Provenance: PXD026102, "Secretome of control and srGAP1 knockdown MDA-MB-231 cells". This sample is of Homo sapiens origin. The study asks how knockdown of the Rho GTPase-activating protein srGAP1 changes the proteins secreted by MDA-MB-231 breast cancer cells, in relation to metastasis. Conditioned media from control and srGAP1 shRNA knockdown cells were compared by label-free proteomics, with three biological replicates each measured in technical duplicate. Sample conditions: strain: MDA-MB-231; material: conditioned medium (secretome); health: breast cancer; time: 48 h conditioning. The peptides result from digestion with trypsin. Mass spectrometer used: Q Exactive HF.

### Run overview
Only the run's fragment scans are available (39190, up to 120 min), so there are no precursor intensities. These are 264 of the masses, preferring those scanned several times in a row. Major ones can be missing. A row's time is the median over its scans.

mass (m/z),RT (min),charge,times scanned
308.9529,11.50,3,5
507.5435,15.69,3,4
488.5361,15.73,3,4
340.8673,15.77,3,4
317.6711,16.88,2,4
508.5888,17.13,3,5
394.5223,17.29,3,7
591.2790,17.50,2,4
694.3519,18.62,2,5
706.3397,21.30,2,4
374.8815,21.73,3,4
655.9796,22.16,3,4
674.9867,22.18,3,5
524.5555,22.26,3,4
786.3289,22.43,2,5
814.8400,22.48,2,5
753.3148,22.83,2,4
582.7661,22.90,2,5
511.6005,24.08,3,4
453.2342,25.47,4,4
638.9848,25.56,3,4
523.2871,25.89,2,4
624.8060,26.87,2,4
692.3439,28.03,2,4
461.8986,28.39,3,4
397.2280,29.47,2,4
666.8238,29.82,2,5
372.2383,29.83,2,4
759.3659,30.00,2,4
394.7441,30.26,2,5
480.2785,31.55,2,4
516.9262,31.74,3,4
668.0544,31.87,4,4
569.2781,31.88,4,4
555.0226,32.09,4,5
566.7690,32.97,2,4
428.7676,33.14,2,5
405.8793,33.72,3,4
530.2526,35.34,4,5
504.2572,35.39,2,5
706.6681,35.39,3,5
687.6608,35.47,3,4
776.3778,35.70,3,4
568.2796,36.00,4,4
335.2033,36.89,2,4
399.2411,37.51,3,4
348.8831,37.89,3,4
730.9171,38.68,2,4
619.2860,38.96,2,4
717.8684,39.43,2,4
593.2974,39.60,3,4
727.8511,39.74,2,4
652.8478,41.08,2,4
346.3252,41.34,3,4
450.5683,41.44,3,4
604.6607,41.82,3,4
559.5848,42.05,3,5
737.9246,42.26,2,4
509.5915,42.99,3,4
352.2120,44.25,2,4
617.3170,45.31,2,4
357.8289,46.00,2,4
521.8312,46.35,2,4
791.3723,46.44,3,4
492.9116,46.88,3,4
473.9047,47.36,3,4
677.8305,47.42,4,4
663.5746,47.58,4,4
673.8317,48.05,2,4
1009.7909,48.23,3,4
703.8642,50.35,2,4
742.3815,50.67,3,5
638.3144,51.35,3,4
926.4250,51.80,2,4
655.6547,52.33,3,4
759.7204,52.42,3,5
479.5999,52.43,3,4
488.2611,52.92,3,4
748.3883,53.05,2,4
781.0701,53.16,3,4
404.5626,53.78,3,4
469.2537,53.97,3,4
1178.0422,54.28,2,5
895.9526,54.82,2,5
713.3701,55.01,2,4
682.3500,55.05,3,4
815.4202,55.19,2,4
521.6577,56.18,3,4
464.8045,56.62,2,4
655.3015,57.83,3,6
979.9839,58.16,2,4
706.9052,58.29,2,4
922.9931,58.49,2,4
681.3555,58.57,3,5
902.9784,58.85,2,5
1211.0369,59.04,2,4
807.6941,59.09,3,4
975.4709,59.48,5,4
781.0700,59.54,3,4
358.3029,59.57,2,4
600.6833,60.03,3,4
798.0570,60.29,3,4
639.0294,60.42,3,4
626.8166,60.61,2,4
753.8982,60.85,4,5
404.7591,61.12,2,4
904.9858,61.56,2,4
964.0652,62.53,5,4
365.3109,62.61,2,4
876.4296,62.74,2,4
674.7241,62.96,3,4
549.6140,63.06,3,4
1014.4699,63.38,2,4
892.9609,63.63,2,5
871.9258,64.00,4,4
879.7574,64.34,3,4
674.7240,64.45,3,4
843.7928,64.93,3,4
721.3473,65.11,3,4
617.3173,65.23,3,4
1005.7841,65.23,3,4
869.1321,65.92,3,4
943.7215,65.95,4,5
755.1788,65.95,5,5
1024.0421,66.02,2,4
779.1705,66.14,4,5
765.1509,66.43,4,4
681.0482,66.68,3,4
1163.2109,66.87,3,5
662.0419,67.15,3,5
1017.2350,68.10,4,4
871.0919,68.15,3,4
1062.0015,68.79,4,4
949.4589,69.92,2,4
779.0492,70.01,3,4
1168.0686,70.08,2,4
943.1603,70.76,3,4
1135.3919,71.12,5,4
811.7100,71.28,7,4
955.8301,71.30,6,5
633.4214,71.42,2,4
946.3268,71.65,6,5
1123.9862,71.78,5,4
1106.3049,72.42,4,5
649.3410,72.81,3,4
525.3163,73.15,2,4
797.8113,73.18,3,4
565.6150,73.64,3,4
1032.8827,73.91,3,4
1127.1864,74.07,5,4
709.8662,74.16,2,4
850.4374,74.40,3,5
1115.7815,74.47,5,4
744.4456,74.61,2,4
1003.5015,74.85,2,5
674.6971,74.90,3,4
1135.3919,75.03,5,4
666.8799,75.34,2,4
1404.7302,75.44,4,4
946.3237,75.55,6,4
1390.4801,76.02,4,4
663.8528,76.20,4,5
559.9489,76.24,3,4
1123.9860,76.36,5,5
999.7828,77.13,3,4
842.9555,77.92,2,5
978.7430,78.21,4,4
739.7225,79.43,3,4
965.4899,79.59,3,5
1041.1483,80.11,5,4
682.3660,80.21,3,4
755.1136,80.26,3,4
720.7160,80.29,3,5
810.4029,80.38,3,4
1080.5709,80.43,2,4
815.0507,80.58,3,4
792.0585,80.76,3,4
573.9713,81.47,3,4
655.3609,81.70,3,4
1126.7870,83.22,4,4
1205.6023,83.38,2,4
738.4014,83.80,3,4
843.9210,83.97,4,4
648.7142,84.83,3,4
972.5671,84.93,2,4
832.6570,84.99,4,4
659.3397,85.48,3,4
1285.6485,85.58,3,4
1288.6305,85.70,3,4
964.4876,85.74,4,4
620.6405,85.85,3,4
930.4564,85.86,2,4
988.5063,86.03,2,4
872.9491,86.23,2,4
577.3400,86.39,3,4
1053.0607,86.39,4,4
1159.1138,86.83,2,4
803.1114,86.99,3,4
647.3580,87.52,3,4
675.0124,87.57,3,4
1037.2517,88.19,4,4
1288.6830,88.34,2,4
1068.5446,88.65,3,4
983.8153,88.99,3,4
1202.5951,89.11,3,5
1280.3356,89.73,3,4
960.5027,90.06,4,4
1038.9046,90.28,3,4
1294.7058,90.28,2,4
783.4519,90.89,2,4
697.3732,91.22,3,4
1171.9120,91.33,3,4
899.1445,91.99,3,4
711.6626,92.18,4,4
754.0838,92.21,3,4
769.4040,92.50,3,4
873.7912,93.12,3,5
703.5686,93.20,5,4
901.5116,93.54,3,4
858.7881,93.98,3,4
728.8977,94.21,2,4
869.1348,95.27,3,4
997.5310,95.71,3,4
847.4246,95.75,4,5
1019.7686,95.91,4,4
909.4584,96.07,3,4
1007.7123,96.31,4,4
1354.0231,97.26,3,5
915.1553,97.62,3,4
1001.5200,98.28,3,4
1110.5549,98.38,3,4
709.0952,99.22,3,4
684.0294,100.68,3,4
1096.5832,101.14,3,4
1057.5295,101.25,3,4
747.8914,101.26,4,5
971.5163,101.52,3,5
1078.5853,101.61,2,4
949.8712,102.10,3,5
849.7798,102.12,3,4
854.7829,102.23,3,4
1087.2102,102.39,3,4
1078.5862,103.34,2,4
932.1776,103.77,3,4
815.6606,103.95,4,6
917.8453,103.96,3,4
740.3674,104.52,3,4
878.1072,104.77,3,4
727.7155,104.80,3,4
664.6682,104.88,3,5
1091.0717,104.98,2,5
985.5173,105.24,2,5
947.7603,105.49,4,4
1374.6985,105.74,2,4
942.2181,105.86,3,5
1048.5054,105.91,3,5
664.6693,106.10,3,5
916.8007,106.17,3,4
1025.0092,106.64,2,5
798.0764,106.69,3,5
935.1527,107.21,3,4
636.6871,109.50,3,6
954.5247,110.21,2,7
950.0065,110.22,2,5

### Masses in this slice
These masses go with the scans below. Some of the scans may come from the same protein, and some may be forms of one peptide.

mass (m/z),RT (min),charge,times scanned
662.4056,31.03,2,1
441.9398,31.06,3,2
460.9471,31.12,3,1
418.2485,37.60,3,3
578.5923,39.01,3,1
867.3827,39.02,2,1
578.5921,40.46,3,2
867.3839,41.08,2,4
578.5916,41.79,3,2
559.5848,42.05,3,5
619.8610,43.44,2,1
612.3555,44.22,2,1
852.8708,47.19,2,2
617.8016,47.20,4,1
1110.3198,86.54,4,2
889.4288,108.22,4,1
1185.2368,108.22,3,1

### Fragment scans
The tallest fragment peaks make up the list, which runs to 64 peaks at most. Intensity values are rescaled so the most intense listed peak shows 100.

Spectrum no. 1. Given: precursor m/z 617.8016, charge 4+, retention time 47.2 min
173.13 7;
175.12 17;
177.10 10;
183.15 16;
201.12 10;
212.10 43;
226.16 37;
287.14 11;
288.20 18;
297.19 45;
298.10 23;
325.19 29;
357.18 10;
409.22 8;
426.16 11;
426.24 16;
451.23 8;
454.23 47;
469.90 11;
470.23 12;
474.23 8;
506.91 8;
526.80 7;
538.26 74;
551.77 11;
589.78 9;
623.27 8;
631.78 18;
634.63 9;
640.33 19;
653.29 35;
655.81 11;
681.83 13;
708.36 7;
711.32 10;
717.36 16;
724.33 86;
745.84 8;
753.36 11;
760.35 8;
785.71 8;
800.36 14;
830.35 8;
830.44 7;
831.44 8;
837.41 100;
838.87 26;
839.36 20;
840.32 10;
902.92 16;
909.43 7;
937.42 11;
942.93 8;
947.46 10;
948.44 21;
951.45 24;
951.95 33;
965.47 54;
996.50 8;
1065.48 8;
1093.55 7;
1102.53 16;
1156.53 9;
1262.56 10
ID: LPGGLEPKGELDC(+57.02)HQLADSFRE
Est. probability: 0.98
Protein: Insulin-like growth factor-binding protein 4 (IGFBP4, P22692)
Interpreted peaks:
451.23,y3+
538.26,y4+
653.29,y5+
724.33,y6+
837.41,y7+
965.47,y8+
1102.53,y9+
551.77,y9++
1262.56,y10+
631.78,y10++
745.84,y12++
838.87,y14++
902.92,y15++
951.45,y16++
634.63,y16+++
753.36,y20+++
785.71,y21+++
325.19,b4+
287.14,y2-NH3+
947.46,y8-H2O+
948.44,y8-NH3+
474.23,y8-H2O++
623.27,y10-NH3++
830.35,y14-NH3++
942.93,y16-NH3++
183.15,a2+
297.19,a4+
212.10,int PGG
226.16,int PK
298.10,int C(+57.02)H
357.18,int GGLE
426.16,int C(+57.02)HQ
454.23,int PGGLE
640.33,int PKGELD
951.95,y16++ 13C

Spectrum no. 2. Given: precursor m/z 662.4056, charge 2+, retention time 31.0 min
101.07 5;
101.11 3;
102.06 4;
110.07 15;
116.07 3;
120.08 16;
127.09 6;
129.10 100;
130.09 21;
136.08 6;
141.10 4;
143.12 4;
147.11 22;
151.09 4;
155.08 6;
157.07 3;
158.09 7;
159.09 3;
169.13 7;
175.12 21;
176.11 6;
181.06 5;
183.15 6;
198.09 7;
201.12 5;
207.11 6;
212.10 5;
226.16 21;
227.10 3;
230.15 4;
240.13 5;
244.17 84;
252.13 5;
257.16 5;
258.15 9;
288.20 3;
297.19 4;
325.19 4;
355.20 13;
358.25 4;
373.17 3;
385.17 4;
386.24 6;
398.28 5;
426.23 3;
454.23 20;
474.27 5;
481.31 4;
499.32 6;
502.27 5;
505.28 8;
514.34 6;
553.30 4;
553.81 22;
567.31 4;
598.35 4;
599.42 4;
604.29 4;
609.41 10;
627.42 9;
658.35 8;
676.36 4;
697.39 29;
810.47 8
ID: KTGVKLPGGLEPK
Est. probability: 0.99
Protein: Insulin-like growth factor-binding protein 4 (IGFBP4, P22692)
Interpreted peaks:
147.11,y1+
244.17,y2+
697.39,y7+
810.47,y8+
598.35,y12++
230.15,b2+
386.24,b4+
514.34,b5+
627.42,b6+
129.10,y1-H2O+
130.09,y1-NH3+
226.16,y2-H2O+
355.20,y3-H2O+
609.41,b6-H2O+
101.11,a1+
358.25,a4+
599.42,a6+
212.10,int PGG
240.13,int TGV-H2O
258.15,int TGV
325.19,int LPGG
398.28,int GVKL
454.23,int PGGLE
102.06,imm(E)

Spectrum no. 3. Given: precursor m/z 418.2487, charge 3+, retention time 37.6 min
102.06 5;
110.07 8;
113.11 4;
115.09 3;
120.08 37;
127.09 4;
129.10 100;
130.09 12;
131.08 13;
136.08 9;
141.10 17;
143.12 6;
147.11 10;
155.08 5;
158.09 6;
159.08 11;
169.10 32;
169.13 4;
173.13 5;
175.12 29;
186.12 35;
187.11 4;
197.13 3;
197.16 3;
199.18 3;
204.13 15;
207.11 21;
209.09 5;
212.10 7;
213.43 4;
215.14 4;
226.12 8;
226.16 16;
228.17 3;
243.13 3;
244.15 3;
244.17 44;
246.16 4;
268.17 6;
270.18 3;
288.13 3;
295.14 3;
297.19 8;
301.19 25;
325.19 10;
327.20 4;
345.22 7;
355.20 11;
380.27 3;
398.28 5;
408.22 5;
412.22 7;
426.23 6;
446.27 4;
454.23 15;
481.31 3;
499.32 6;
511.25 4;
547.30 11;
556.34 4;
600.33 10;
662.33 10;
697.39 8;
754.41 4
ID: TGVK(+57.02)LPGGLEPK
Est. probability: 0.30
Could also be: TGVKLPGGLE(+57.02)PK - 0.25; (+57.02)-TGVKLPGGLEPK - 0.15
These differ only in where the modification sits.
Protein: Insulin-like growth factor-binding protein 4 (IGFBP4, P22692), if the peptide is right
Interpreted peaks for the first candidate:
147.11,y1+
244.17,y2+
187.11,y3++
600.33,y6+
697.39,y7+
159.08,b2+
556.34,b5+
327.20,b6++
129.10,y1-H2O+
130.09,y1-NH3+
226.16,y2-H2O+
355.20,y3-H2O+
426.23,b4-NH3+
131.08,a2+
102.06,imm(E)

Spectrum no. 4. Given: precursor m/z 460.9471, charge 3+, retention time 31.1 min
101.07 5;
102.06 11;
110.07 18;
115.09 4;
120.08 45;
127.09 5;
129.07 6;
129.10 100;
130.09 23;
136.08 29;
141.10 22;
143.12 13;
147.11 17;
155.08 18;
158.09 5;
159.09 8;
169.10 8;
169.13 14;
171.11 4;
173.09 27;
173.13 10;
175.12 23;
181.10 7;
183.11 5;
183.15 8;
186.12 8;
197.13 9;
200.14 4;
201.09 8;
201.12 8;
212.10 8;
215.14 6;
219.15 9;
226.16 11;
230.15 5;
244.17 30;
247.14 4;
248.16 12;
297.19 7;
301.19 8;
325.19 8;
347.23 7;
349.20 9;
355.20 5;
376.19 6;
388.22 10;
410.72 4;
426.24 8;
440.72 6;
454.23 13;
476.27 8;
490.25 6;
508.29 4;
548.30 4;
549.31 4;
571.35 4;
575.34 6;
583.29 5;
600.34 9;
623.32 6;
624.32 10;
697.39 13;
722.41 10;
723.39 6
ID: unidentified

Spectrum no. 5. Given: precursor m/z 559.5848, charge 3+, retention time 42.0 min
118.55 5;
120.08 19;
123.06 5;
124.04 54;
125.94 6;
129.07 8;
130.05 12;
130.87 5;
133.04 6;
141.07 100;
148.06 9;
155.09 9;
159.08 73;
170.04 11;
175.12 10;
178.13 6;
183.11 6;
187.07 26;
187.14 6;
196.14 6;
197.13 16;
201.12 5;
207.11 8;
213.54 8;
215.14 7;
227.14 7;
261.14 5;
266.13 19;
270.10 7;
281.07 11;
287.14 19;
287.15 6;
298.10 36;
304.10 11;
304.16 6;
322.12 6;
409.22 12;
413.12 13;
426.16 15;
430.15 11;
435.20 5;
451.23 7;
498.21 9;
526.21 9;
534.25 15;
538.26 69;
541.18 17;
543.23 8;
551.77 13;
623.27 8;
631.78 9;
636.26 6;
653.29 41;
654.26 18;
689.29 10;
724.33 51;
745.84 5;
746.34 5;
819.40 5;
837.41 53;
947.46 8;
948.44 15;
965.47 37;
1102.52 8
Relative to scan 1, the neutral mass is about 791.44 Da lighter. Shared peaks include scan 1's y5+, y6+, y7+, y8+, y9+, y9++, y10++ and y12++.
ID: GELDC(+57.02)HQLADSFRE
Est. probability: 0.99
Protein: Insulin-like growth factor-binding protein 4 (IGFBP4, P22692)
Interpreted peaks:
148.06,y1+
304.16,y2+
451.23,y3+
538.26,y4+
653.29,y5+
724.33,y6+
837.41,y7+
965.47,y8+
1102.52,y9+
551.77,y9++
631.78,y10++
689.29,y11++
745.84,y12++
187.07,b2+
130.05,y1-H2O+
287.14,y2-NH3+
636.26,y5-NH3+
819.40,y7-H2O+
947.46,y8-H2O+
948.44,y8-NH3+
623.27,y10-NH3++
159.08,a2+
266.13,int HQ
270.10,int C(+57.02)H-CO
298.10,int C(+57.02)H
413.12,int DC(+57.02)H
426.16,int C(+57.02)HQ
526.21,int LDC(+57.02)H
541.18,int DC(+57.02)HQ
120.08,imm(F)
133.04,imm(C(cam))
746.34,y12++ 13C

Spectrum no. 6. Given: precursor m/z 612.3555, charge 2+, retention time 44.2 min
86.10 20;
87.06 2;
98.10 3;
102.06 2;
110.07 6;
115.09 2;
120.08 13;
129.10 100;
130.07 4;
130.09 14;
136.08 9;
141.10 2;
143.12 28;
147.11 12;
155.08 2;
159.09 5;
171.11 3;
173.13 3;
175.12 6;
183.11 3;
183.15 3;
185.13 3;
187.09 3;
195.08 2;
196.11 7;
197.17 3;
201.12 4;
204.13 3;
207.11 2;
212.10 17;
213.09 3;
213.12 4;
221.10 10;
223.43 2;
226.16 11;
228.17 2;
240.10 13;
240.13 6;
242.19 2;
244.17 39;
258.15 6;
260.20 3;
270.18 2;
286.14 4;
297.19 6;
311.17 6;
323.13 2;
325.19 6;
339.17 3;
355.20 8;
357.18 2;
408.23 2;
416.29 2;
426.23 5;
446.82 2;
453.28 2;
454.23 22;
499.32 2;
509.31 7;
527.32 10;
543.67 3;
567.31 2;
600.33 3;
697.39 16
ID: (+27.99)-TGVKLPGGLEPK
Est. probability: 0.25
Could also be: TGVK(+27.99)LPGGLEPK - 0.10
These differ only in where the modification sits.
Protein: Insulin-like growth factor-binding protein 4 (IGFBP4, P22692), if the peptide is right
Interpreted peaks for the first candidate:
147.11,y1+
244.17,y2+
600.33,y6+
697.39,y7+
286.14,b3+
527.32,b5+
129.10,y1-H2O+
130.09,y1-NH3+
226.16,y2-H2O+
355.20,y3-H2O+
509.31,b5-H2O+
102.06,a1+
258.15,a3+
499.32,a5+
212.10,int PGG
325.19,int LPGG
357.18,int GGLE
454.23,int PGGLE
86.10,imm(L/I)

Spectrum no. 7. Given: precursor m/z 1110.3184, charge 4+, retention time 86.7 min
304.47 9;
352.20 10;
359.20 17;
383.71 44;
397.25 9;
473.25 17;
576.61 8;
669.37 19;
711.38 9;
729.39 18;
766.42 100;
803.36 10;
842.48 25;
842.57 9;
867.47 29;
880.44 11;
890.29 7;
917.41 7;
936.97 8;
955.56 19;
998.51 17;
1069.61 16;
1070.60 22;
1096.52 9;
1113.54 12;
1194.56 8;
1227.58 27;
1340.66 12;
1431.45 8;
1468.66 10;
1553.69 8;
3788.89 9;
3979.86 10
ID: THLYTLILNPDN(+0.98)SFEILVDQSVVNSGNLLNDMTPPVNPSR
Est. probability: 0.55
Could also be: THLYTLILN(+0.98)PDNSFEILVDQSVVNSGNLLNDMTPPVNPSR - 0.15; THLYTLILNPDNSFEILVDQSVVNSGNLLNDMTPPVNPSR picked at isotope +1 - 0.10
Protein: Calnexin (CANX, P27824), if the peptide is right
Interpreted peaks for the first candidate:
359.20,y3+
473.25,y4+
669.37,y6+
766.42,y7+
383.71,y7++
867.47,y8+
998.51,y9+
1113.54,y10+
1227.58,y11+
1340.66,y12+
352.20,b3+
729.39,b6+
842.48,b7+
955.56,b8+
1069.61,b9+
880.44,b15++
936.97,b16++
1096.52,y10-NH3+
711.38,b6-H2O+

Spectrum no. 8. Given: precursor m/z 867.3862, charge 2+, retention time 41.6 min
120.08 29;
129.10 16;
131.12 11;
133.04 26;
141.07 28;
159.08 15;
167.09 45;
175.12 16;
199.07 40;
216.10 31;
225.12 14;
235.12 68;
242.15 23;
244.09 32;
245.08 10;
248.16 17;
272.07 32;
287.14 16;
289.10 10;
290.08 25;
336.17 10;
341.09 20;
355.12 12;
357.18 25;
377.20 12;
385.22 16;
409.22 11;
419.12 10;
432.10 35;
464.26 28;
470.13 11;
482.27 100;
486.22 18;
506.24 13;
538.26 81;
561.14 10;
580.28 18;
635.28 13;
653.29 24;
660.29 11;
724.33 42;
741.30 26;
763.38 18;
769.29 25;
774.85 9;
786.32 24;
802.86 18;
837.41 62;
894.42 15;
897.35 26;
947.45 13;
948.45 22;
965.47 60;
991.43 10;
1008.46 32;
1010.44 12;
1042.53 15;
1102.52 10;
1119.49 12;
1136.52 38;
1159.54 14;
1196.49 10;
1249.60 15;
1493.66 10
ID: (+57.02)-GELDC(+57.02)HQLADSFRE
Est. probability: 0.45
Could also be: GELDC(+57.02)H(+57.02)QLADSFRE - 0.20; GE(+57.02)LDC(+57.02)HQLADSFRE - 0.10
These differ only in where the modification sits.
Protein: Insulin-like growth factor-binding protein 4 (IGFBP4, P22692), if the peptide is right
Interpreted peaks for the first candidate:
538.26,y4+
653.29,y5+
724.33,y6+
837.41,y7+
965.47,y8+
1102.52,y9+
244.09,b2+
357.18,b3+
769.29,b6+
897.35,b7+
1010.44,b8+
1196.49,b10+
287.14,y2-NH3+
635.28,y5-H2O+
947.45,y8-H2O+
948.45,y8-NH3+
216.10,a2+
741.30,a6+
506.24,int DSFR
120.08,imm(F)
133.04,imm(C(cam))

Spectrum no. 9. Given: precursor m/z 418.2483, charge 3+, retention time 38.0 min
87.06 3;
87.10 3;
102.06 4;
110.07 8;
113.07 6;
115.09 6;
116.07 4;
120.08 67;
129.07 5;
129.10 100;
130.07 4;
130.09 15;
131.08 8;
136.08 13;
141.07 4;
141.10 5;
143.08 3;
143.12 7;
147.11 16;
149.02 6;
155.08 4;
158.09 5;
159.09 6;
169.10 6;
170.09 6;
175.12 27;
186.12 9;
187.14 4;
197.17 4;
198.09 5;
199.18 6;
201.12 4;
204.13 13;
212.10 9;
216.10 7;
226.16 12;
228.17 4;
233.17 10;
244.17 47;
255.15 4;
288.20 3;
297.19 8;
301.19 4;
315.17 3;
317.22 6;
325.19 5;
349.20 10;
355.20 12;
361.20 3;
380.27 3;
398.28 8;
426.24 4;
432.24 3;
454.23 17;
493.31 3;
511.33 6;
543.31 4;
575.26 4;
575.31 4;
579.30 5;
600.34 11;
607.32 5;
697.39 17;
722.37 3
Compared with scan 2, this peptide measures about 71.07 Da lighter. Shared peaks include scan 2's y1+, y2+ and y7+. Shifted by that mass: scan 2's b4+ to 315.17 (b3+ here).
ID: (+57.02)-TGVKLPGGLEPK
Est. probability: 0.75
Protein: Insulin-like growth factor-binding protein 4 (IGFBP4, P22692), if the peptide is right
Interpreted peaks:
147.11,y1+
244.17,y2+
543.31,y5+
600.34,y6+
697.39,y7+
349.20,y7++
216.10,b2+
315.17,b3+
129.10,y1-H2O+
130.09,y1-NH3+
226.16,y2-H2O+
355.20,y3-H2O+
198.09,b2-H2O+
426.24,b4-NH3+
131.08,a1+
212.10,int PGG
325.19,int LPGG
398.28,int GVKL
454.23,int PGGLE
102.06,imm(E)

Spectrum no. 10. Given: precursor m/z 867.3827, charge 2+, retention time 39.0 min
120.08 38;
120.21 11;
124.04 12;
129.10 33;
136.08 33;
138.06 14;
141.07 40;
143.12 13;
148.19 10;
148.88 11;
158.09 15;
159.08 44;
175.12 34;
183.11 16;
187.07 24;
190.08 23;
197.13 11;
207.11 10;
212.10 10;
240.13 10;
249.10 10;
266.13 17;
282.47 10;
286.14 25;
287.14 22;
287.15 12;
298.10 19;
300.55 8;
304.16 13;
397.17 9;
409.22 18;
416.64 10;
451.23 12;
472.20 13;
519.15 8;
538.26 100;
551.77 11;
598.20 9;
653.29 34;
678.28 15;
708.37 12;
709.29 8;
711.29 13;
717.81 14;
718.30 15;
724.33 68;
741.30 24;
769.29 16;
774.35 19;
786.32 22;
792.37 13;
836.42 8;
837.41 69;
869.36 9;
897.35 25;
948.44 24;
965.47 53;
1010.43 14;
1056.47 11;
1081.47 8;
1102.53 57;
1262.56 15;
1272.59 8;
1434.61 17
Compared with scan 5, the neutral mass is about 57.02 Da heavier. Recurring here: that scan's y3+, y4+, y5+, y6+, y7+, y8+, y9+ and y9++. Shifted by that mass, divided by the ion's charge: that scan's y11++ to 717.81, y12++ to 774.35.
ID: GELD(+57.02)C(+57.02)HQLADSFRE
Est. probability: 0.90
Protein: Insulin-like growth factor-binding protein 4 (IGFBP4, P22692)
Interpreted peaks:
304.16,y2+
451.23,y3+
538.26,y4+
653.29,y5+
724.33,y6+
837.41,y7+
965.47,y8+
1102.53,y9+
551.77,y9++
1262.56,y10+
1434.61,y11+
717.81,y11++
774.35,y12++
187.07,b2+
472.20,b4+
769.29,b6+
897.35,b7+
1010.43,b8+
1081.47,b9+
287.14,y2-NH3+
948.44,y8-NH3+
709.29,y11-NH3++
159.08,a2+
741.30,a6+
869.36,a7+
266.13,int HQ
286.14,int LD(+57.02)
298.10,int C(+57.02)H
598.20,int D(+57.02)C(+57.02)HQ
120.08,imm(F)
718.30,y11++ 13C

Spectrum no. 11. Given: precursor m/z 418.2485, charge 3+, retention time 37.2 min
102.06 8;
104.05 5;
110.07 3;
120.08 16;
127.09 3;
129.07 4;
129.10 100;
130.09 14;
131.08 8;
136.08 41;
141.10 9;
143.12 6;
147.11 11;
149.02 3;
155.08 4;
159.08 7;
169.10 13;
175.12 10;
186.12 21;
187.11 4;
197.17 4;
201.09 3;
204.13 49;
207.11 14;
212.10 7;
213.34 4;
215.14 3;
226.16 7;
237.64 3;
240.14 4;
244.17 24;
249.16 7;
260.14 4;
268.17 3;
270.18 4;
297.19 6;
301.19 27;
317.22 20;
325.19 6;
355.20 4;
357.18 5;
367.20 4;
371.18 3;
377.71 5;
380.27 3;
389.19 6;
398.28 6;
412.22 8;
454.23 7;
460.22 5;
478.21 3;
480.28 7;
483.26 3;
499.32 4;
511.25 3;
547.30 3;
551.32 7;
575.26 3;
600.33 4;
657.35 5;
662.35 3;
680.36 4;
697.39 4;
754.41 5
Compared with scan 2, the neutral mass is about 71.07 Da lighter. Recurring here: scan 2's y1+ and y2+. Moved by the same mass: scan 2's b2+ to 159.08.
ID: TGVKLPGGLE(+57.02)PK
Est. probability: 0.70
Protein: Insulin-like growth factor-binding protein 4 (IGFBP4, P22692), if the peptide is right
Interpreted peaks:
147.11,y1+
244.17,y2+
600.33,y5+
657.35,y6+
754.41,y7+
377.71,y7++
159.08,b2+
499.32,b5+
129.10,y1-H2O+
130.09,y1-NH3+
226.16,y2-H2O+
412.22,y3-H2O+
240.14,b3-H2O+
131.08,a2+

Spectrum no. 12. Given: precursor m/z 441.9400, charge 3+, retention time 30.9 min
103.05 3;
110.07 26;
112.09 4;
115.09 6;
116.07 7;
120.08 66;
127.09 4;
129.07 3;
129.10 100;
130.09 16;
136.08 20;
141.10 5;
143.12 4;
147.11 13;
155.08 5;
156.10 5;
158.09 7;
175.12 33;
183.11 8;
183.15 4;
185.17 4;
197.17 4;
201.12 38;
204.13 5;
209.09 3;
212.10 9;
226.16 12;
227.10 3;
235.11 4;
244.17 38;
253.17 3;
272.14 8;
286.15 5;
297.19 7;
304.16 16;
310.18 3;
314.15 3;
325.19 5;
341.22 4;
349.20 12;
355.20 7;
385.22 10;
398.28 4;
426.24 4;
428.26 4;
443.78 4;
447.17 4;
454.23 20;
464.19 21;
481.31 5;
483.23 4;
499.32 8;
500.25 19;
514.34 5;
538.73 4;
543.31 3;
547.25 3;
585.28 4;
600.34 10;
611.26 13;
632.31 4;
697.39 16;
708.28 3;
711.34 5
Same neutral mass as scan 2, in a different charge state and at about the same time. The peaks in common include scan 2's b5+, y1+, y2+ and y7+.
ID: KTGVKLPGGLEPK
Est. probability: 0.99
Protein: Insulin-like growth factor-binding protein 4 (IGFBP4, P22692)
Interpreted peaks:
147.11,y1+
244.17,y2+
543.31,y5+
600.34,y6+
697.39,y7+
349.20,y7++
514.34,b5+
129.10,y1-H2O+
130.09,y1-NH3+
226.16,y2-H2O+
355.20,y3-H2O+
Likely also present: DIRDPNFC(+57.02)ER [z=3] - y1+ 175.12, y2+ 304.16, b3+ 385.22, y3+ 464.19, b4+ 500.25, y4+ 611.26, b6+ 711.34

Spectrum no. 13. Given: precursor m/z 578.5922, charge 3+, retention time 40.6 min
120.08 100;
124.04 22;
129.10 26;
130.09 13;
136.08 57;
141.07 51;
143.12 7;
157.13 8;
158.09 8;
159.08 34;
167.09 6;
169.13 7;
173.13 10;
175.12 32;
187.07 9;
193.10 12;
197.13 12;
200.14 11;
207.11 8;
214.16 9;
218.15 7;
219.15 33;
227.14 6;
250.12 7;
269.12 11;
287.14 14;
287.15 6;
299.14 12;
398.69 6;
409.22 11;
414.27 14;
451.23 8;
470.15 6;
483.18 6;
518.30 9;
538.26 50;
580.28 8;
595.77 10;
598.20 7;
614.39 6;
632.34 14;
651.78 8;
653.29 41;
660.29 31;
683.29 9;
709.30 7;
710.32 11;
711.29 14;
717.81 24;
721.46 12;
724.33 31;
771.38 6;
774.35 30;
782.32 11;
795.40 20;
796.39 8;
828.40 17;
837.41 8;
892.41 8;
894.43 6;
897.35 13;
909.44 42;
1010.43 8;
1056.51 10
Same neutral mass as scan 10, at another charge, but 2 min later. A modification may sit on another residue here, which would move the fragments between the two sites. The peaks in common include that scan's b8+, y3+, y4+, y5+, y6+, y7+, y11++ and y12++.
ID: GELDC(+57.02)H(+57.02)QLADSFRE
Est. probability: 0.75
Protein: Insulin-like growth factor-binding protein 4 (IGFBP4, P22692), if the peptide is right
Interpreted peaks:
451.23,y3+
538.26,y4+
653.29,y5+
724.33,y6+
837.41,y7+
580.28,y9++
660.29,y10++
717.81,y11++
774.35,y12++
187.07,b2+
897.35,b7+
1010.43,b8+
287.14,y2-NH3+
651.78,y10-NH3++
709.30,y11-NH3++
159.08,a2+
470.15,int DC(+57.02)H(+57.02)
483.18,int C(+57.02)H(+57.02)Q
598.20,int DC(+57.02)H(+57.02)Q
120.08,imm(F)

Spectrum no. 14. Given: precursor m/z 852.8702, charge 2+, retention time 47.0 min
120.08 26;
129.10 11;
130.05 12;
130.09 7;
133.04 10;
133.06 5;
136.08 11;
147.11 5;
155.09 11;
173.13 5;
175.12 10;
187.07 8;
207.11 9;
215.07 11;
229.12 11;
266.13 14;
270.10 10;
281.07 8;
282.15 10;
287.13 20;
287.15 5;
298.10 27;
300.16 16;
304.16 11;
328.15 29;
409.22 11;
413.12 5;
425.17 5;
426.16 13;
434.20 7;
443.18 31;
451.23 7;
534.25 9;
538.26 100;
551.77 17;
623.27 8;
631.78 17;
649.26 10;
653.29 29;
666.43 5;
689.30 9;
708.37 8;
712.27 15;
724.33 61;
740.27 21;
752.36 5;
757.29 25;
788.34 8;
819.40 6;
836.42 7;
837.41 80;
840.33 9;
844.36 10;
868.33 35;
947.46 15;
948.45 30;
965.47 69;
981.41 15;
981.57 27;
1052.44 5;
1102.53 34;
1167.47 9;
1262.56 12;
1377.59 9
Compared with scan 5, the neutral mass is about 27.99 Da heavier. Shared peaks include that scan's y5+, y6+, y7+, y8+, y9+, y9++, y10++ and y11++. Moved by the same mass: scan 5's b2+ to 215.07.
ID: (+27.99)-GELDC(+57.02)HQLADSFRE
Est. probability: 0.85
Protein: Insulin-like growth factor-binding protein 4 (IGFBP4, P22692)
Interpreted peaks:
304.16,y2+
451.23,y3+
538.26,y4+
653.29,y5+
724.33,y6+
837.41,y7+
965.47,y8+
1102.53,y9+
551.77,y9++
1262.56,y10+
631.78,y10++
1377.59,y11+
689.30,y11++
215.07,b2+
328.15,b3+
443.18,b4+
740.27,b6+
868.33,b7+
981.41,b8+
1052.44,b9+
1167.47,b10+
130.05,y1-H2O+
287.13,y2-NH3+
434.20,y3-NH3+
819.40,y7-H2O+
947.46,y8-H2O+
948.45,y8-NH3+
623.27,y10-NH3++
425.17,b4-H2O+
426.16,b7-NH3++
187.07,a2+
300.16,a3+
712.27,a6+
840.33,a7+
844.36,parent-NH3++
229.12,int LD
266.13,int HQ
270.10,int C(+57.02)H-CO
298.10,int C(+57.02)H
413.12,int DC(+57.02)H
120.08,imm(F)
133.04,imm(C(cam))

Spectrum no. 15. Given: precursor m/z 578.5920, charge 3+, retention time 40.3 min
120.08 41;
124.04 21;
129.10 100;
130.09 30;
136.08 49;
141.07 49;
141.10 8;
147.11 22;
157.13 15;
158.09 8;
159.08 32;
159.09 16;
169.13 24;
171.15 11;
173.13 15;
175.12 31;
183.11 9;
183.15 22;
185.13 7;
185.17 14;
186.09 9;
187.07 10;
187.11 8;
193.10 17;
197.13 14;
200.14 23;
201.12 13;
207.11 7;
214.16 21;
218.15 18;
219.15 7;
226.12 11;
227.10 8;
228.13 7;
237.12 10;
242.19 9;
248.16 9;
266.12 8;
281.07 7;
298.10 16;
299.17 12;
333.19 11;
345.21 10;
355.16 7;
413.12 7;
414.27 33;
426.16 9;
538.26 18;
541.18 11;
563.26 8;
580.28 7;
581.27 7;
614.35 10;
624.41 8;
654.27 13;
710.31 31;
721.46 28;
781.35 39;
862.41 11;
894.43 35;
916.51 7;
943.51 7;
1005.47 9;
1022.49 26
Relative to scan 5, this peptide measures about 57.02 Da heavier. Shared peaks include that scan's b2+ and y4+. Moved by the same mass, divided by the ion's charge: that scan's y5+ to 710.31, y6+ to 781.35, y7+ to 894.43, y8+ to 1022.49, y9++ to 580.28.
ID: GELDC(+57.02)HQLAD(+57.02)SFRE
Est. probability: 0.90
Protein: Insulin-like growth factor-binding protein 4 (IGFBP4, P22692)
Interpreted peaks:
226.12,y3++
538.26,y4+
710.31,y5+
781.35,y6+
894.43,y7+
1022.49,y8+
580.28,y9++
187.07,b2+
1005.47,y8-NH3+
159.08,a2+
413.12,int DC(+57.02)H
426.16,int C(+57.02)HQ
541.18,int DC(+57.02)HQ
563.26,int D(+57.02)SFR
120.08,imm(F)

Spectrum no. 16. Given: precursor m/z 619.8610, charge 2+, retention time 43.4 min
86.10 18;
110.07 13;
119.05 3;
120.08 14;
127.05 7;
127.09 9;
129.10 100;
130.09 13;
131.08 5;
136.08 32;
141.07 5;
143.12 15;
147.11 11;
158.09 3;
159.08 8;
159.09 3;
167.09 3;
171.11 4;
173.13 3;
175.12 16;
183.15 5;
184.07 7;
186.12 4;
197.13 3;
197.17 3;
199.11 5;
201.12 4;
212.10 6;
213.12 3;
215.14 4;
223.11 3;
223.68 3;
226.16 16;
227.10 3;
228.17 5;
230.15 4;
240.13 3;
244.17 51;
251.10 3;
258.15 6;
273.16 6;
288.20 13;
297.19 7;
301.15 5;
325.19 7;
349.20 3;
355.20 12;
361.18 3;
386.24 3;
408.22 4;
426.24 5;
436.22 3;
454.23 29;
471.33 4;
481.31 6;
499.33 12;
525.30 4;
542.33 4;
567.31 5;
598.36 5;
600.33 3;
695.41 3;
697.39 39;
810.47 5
Compared with scan 2, this peptide measures about 85.09 Da lighter. The peaks in common include that scan's y1+, y2+, y7+ and y8+. Shifted by that mass: that scan's b4+ to 301.15 (b3+ here), b6+ to 542.33 (b5+ here).
ID: (+43.01)-TGVKLPGGLEPK
Est. probability: 0.75
Could also be: TGVK(+43.01)LPGGLEPK - 0.10
These differ only in where the modification sits.
Protein: Insulin-like growth factor-binding protein 4 (IGFBP4, P22692), if the peptide is right
Interpreted peaks for the first candidate:
147.11,y1+
244.17,y2+
600.33,y6+
697.39,y7+
349.20,y7++
810.47,y8+
301.15,b3+
542.33,b5+
129.10,y1-H2O+
130.09,y1-NH3+
226.16,y2-H2O+
355.20,y3-H2O+
184.07,b2-H2O+
525.30,b5-NH3+
273.16,a3+
212.10,int PGG
325.19,int LPGG
454.23,int PGGLE
86.10,imm(L/I)

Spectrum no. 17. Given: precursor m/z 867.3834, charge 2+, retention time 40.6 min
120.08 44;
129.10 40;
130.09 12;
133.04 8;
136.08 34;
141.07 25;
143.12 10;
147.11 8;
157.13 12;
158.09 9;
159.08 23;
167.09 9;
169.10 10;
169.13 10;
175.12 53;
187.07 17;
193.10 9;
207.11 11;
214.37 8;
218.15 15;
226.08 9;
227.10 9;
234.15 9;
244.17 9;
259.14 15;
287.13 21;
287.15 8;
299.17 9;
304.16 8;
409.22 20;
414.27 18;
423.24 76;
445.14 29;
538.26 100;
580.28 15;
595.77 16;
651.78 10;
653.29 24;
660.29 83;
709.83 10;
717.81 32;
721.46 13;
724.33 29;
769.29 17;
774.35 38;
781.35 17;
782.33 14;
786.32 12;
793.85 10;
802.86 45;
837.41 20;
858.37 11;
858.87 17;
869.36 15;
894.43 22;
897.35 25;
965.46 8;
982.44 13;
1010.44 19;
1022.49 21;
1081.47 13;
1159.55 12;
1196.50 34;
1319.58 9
The same precursor as scan 10, but 2 min later. A modification may sit on another residue here, which would move the fragments between the two sites. Recurring here: scan 10's y2+, y4+, y5+, y6+, y7+, y8+, y11++ and y12++.
ID: GELDC(+57.02)H(+57.02)QLADSFRE
Est. probability: 0.90
Protein: Insulin-like growth factor-binding protein 4 (IGFBP4, P22692)
Interpreted peaks:
304.16,y2+
538.26,y4+
653.29,y5+
724.33,y6+
837.41,y7+
965.46,y8+
1159.55,y9+
580.28,y9++
1319.58,y10+
660.29,y10++
717.81,y11++
774.35,y12++
187.07,b2+
769.29,b6+
897.35,b7+
1010.44,b8+
1081.47,b9+
1196.50,b10+
793.85,b13++
287.13,y2-NH3+
651.78,y10-NH3++
159.08,a2+
869.36,a7+
982.44,a8+
858.37,parent-H2O++
858.87,parent-NH3++
120.08,imm(F)
133.04,imm(C(cam))

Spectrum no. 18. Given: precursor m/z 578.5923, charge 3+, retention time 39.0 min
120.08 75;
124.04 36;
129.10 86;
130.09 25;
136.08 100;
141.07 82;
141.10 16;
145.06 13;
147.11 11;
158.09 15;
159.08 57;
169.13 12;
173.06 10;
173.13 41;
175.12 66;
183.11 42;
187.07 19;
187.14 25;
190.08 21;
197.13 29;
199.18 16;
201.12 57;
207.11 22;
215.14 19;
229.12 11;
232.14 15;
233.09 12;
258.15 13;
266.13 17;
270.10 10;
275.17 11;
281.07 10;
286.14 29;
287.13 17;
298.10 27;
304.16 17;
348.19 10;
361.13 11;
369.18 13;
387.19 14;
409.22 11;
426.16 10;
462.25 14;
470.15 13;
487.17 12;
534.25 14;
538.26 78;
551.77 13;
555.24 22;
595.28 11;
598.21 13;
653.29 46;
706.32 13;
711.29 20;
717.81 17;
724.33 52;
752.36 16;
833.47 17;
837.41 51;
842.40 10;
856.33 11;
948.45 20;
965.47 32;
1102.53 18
Same neutral mass as scan 17, at another charge, but 2 min earlier. A modification may sit on another residue here, which would move the fragments between the two sites. The peaks in common include scan 17's b2+, y2+, y4+, y5+, y6+, y7+, y8+ and y11++.
ID: GELD(+57.02)C(+57.02)HQLADSFRE
Est. probability: 0.85
Protein: Insulin-like growth factor-binding protein 4 (IGFBP4, P22692)
Interpreted peaks:
304.16,y2+
538.26,y4+
653.29,y5+
724.33,y6+
837.41,y7+
965.47,y8+
1102.53,y9+
551.77,y9++
717.81,y11++
187.07,b2+
287.13,y2-NH3+
706.32,y6-H2O+
948.45,y8-NH3+
159.08,a2+
387.19,int LADS
426.16,int C(+57.02)HQ
470.15,int D(+57.02)C(+57.02)H
598.21,int D(+57.02)C(+57.02)HQ
120.08,imm(F)

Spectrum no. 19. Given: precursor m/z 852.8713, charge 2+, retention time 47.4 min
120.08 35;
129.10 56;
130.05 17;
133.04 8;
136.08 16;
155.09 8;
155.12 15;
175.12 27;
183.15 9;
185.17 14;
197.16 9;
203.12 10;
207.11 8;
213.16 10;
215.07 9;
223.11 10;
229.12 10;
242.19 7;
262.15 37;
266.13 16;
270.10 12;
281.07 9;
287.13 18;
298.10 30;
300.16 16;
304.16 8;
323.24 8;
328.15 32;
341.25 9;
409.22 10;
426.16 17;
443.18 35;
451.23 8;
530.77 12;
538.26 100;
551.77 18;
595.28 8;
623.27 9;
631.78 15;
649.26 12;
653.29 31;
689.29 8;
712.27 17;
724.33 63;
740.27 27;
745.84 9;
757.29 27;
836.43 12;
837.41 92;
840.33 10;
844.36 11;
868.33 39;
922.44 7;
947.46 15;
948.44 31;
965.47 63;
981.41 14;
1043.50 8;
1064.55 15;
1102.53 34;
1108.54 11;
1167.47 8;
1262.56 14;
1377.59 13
The same precursor as scan 14 and at about the same time. Recurring here: scan 14's y7+, y8+, y9+, y9++, y10+, y10++, y11+ and y11++.
ID: (+27.99)-GELDC(+57.02)HQLADSFRE
Est. probability: 0.90
Protein: Insulin-like growth factor-binding protein 4 (IGFBP4, P22692)
Interpreted peaks:
304.16,y2+
451.23,y3+
538.26,y4+
653.29,y5+
724.33,y6+
837.41,y7+
965.47,y8+
1102.53,y9+
551.77,y9++
1262.56,y10+
631.78,y10++
1377.59,y11+
689.29,y11++
745.84,y12++
215.07,b2+
328.15,b3+
443.18,b4+
740.27,b6+
868.33,b7+
981.41,b8+
1167.47,b10+
130.05,y1-H2O+
287.13,y2-NH3+
947.46,y8-H2O+
948.44,y8-NH3+
623.27,y10-NH3++
426.16,b7-NH3++
300.16,a3+
712.27,a6+
840.33,a7+
844.36,parent-NH3++
229.12,int LD
266.13,int HQ
270.10,int C(+57.02)H-CO
298.10,int C(+57.02)H
120.08,imm(F)
133.04,imm(C(cam))

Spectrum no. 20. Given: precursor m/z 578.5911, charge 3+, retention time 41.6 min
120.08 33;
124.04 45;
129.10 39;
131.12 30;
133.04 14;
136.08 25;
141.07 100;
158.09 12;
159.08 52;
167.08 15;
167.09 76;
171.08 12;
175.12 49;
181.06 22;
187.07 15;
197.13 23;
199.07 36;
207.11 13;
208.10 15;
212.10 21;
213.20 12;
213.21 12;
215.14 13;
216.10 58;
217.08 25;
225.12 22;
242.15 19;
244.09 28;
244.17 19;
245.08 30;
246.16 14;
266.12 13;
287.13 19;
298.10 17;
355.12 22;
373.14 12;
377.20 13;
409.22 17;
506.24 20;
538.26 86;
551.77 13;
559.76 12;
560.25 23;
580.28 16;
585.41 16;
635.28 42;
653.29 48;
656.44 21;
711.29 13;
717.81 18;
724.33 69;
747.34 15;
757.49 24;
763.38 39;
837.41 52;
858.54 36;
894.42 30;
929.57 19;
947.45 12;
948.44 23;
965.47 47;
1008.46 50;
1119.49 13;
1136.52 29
Same neutral mass as scan 10, in a different charge state, but 3 min later. A modification may sit on another residue here, which would move the fragments between the two sites. Shared peaks include scan 10's b2+, y4+, y5+, y6+, y7+, y8+ and y11++.
ID: GELDC(+57.02)H(+57.02)QLADSFRE
Est. probability: 0.55
Could also be: GELD(+57.02)C(+57.02)HQLADSFRE - 0.15
These differ only in where the modification sits.
Protein: Insulin-like growth factor-binding protein 4 (IGFBP4, P22692), if the peptide is right
Interpreted peaks for the first candidate:
538.26,y4+
653.29,y5+
724.33,y6+
837.41,y7+
965.47,y8+
580.28,y9++
717.81,y11++
187.07,b2+
287.13,y2-NH3+
635.28,y5-H2O+
947.45,y8-H2O+
948.44,y8-NH3+
159.08,a2+
506.24,int DSFR
120.08,imm(F)
133.04,imm(C(cam))

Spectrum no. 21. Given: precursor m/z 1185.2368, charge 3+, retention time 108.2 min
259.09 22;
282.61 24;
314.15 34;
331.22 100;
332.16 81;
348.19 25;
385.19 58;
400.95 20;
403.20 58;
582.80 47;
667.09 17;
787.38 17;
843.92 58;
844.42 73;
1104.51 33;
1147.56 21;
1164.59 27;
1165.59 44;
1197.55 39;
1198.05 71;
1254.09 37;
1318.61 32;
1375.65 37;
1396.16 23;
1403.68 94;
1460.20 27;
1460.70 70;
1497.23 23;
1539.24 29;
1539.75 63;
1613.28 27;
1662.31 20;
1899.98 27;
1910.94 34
ID: MTPFSAIGLELWSMTSDIFFDNFIIC(+57.02)ADRR
Est. probability: 0.90
Protein: Calnexin (CANX, P27824)
Interpreted peaks:
331.22,y2+
1164.59,y9+
582.80,y9++
787.38,y12++
843.92,y13++
1104.51,y18++
1197.55,y19++
1254.09,y20++
1318.61,y21++
1403.68,y23++
1460.20,y24++
1539.24,y26++
1147.56,y9-NH3+
314.15,int PFS-H2O
332.16,int PFS
403.20,int PFSA
844.42,y13++ 13C
1198.05,y19++ 13C
1460.70,y24++ 13C
1539.75,y26++ 13C

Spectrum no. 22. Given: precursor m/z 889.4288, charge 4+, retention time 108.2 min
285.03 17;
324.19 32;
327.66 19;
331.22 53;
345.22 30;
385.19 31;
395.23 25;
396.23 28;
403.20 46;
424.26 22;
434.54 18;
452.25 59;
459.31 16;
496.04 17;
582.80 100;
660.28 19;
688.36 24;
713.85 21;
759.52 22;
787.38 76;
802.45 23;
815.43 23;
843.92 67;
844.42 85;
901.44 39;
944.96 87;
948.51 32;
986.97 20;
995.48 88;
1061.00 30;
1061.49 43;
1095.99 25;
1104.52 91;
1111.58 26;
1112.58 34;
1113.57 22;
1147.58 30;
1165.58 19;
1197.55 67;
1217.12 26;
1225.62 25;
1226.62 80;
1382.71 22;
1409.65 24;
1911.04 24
ID: MTPFSAIGLELWSMTSDIFFDNFIIC(+57.02)ADRR picked at isotope +1
Est. probability: 0.90
Protein: Calnexin (CANX, P27824)
Interpreted peaks:
331.22,y2+
452.25,y7++
582.80,y9++
713.85,y11++
787.38,y12++
843.92,y13++
901.44,y14++
944.96,y15++
995.48,y16++
1061.00,y17++
1104.52,y18++
1197.55,y19++
660.28,y5-NH3+
1147.58,y9-NH3+
1409.65,y11-NH3+
986.97,y16-NH3++
1095.99,y18-NH3++
403.20,int PFSA
844.42,y13++ 13C
1061.49,y17++ 13C

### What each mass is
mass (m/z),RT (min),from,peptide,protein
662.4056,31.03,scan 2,KTGVKLPGGLEPK,IGFBP4
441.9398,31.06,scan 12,KTGVKLPGGLEPK,IGFBP4
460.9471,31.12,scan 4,unknown,-
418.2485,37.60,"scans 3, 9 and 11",(+57.02)-TGVKLPGGLEPK (uncertain),"IGFBP4, if the peptide is right"
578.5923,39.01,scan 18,GELD(+57.02)C(+57.02)HQLADSFRE,IGFBP4
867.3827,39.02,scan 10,GELD(+57.02)C(+57.02)HQLADSFRE,IGFBP4
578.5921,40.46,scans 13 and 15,GELDC(+57.02)HQLAD(+57.02)SFRE,IGFBP4
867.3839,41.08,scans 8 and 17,GELDC(+57.02)H(+57.02)QLADSFRE,IGFBP4
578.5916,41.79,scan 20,GELDC(+57.02)H(+57.02)QLADSFRE (uncertain),"IGFBP4, if the peptide is right"
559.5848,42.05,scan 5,GELDC(+57.02)HQLADSFRE,IGFBP4
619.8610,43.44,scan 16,(+43.01)-TGVKLPGGLEPK (uncertain),"IGFBP4, if the peptide is right"
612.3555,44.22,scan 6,(+27.99)-TGVKLPGGLEPK (only a guess),"IGFBP4, if the peptide is right"
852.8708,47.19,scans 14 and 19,(+27.99)-GELDC(+57.02)HQLADSFRE,IGFBP4
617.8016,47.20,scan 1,LPGGLEPKGELDC(+57.02)HQLADSFRE,IGFBP4
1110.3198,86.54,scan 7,THLYTLILNPDN(+0.98)SFEILVDQSVVNSGNLLNDMTPPVNPSR (uncertain),"CANX, if the peptide is right"
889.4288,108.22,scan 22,MTPFSAIGLELWSMTSDIFFDNFIIC(+57.02)ADRR picked at isotope +1,CANX
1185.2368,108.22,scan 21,MTPFSAIGLELWSMTSDIFFDNFIIC(+57.02)ADRR,CANX

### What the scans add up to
- Scans 1, 2, 5, 10, 12, 14, 15, 17, 18 and 19: 3 peptides of Insulin-like growth factor-binding protein 4 (IGFBP4, P22692). These scans cover residues 232-258 of its 258 residues. Scans 3, 6, 8, 9, 11, 13, 16 and 20 may belong here too.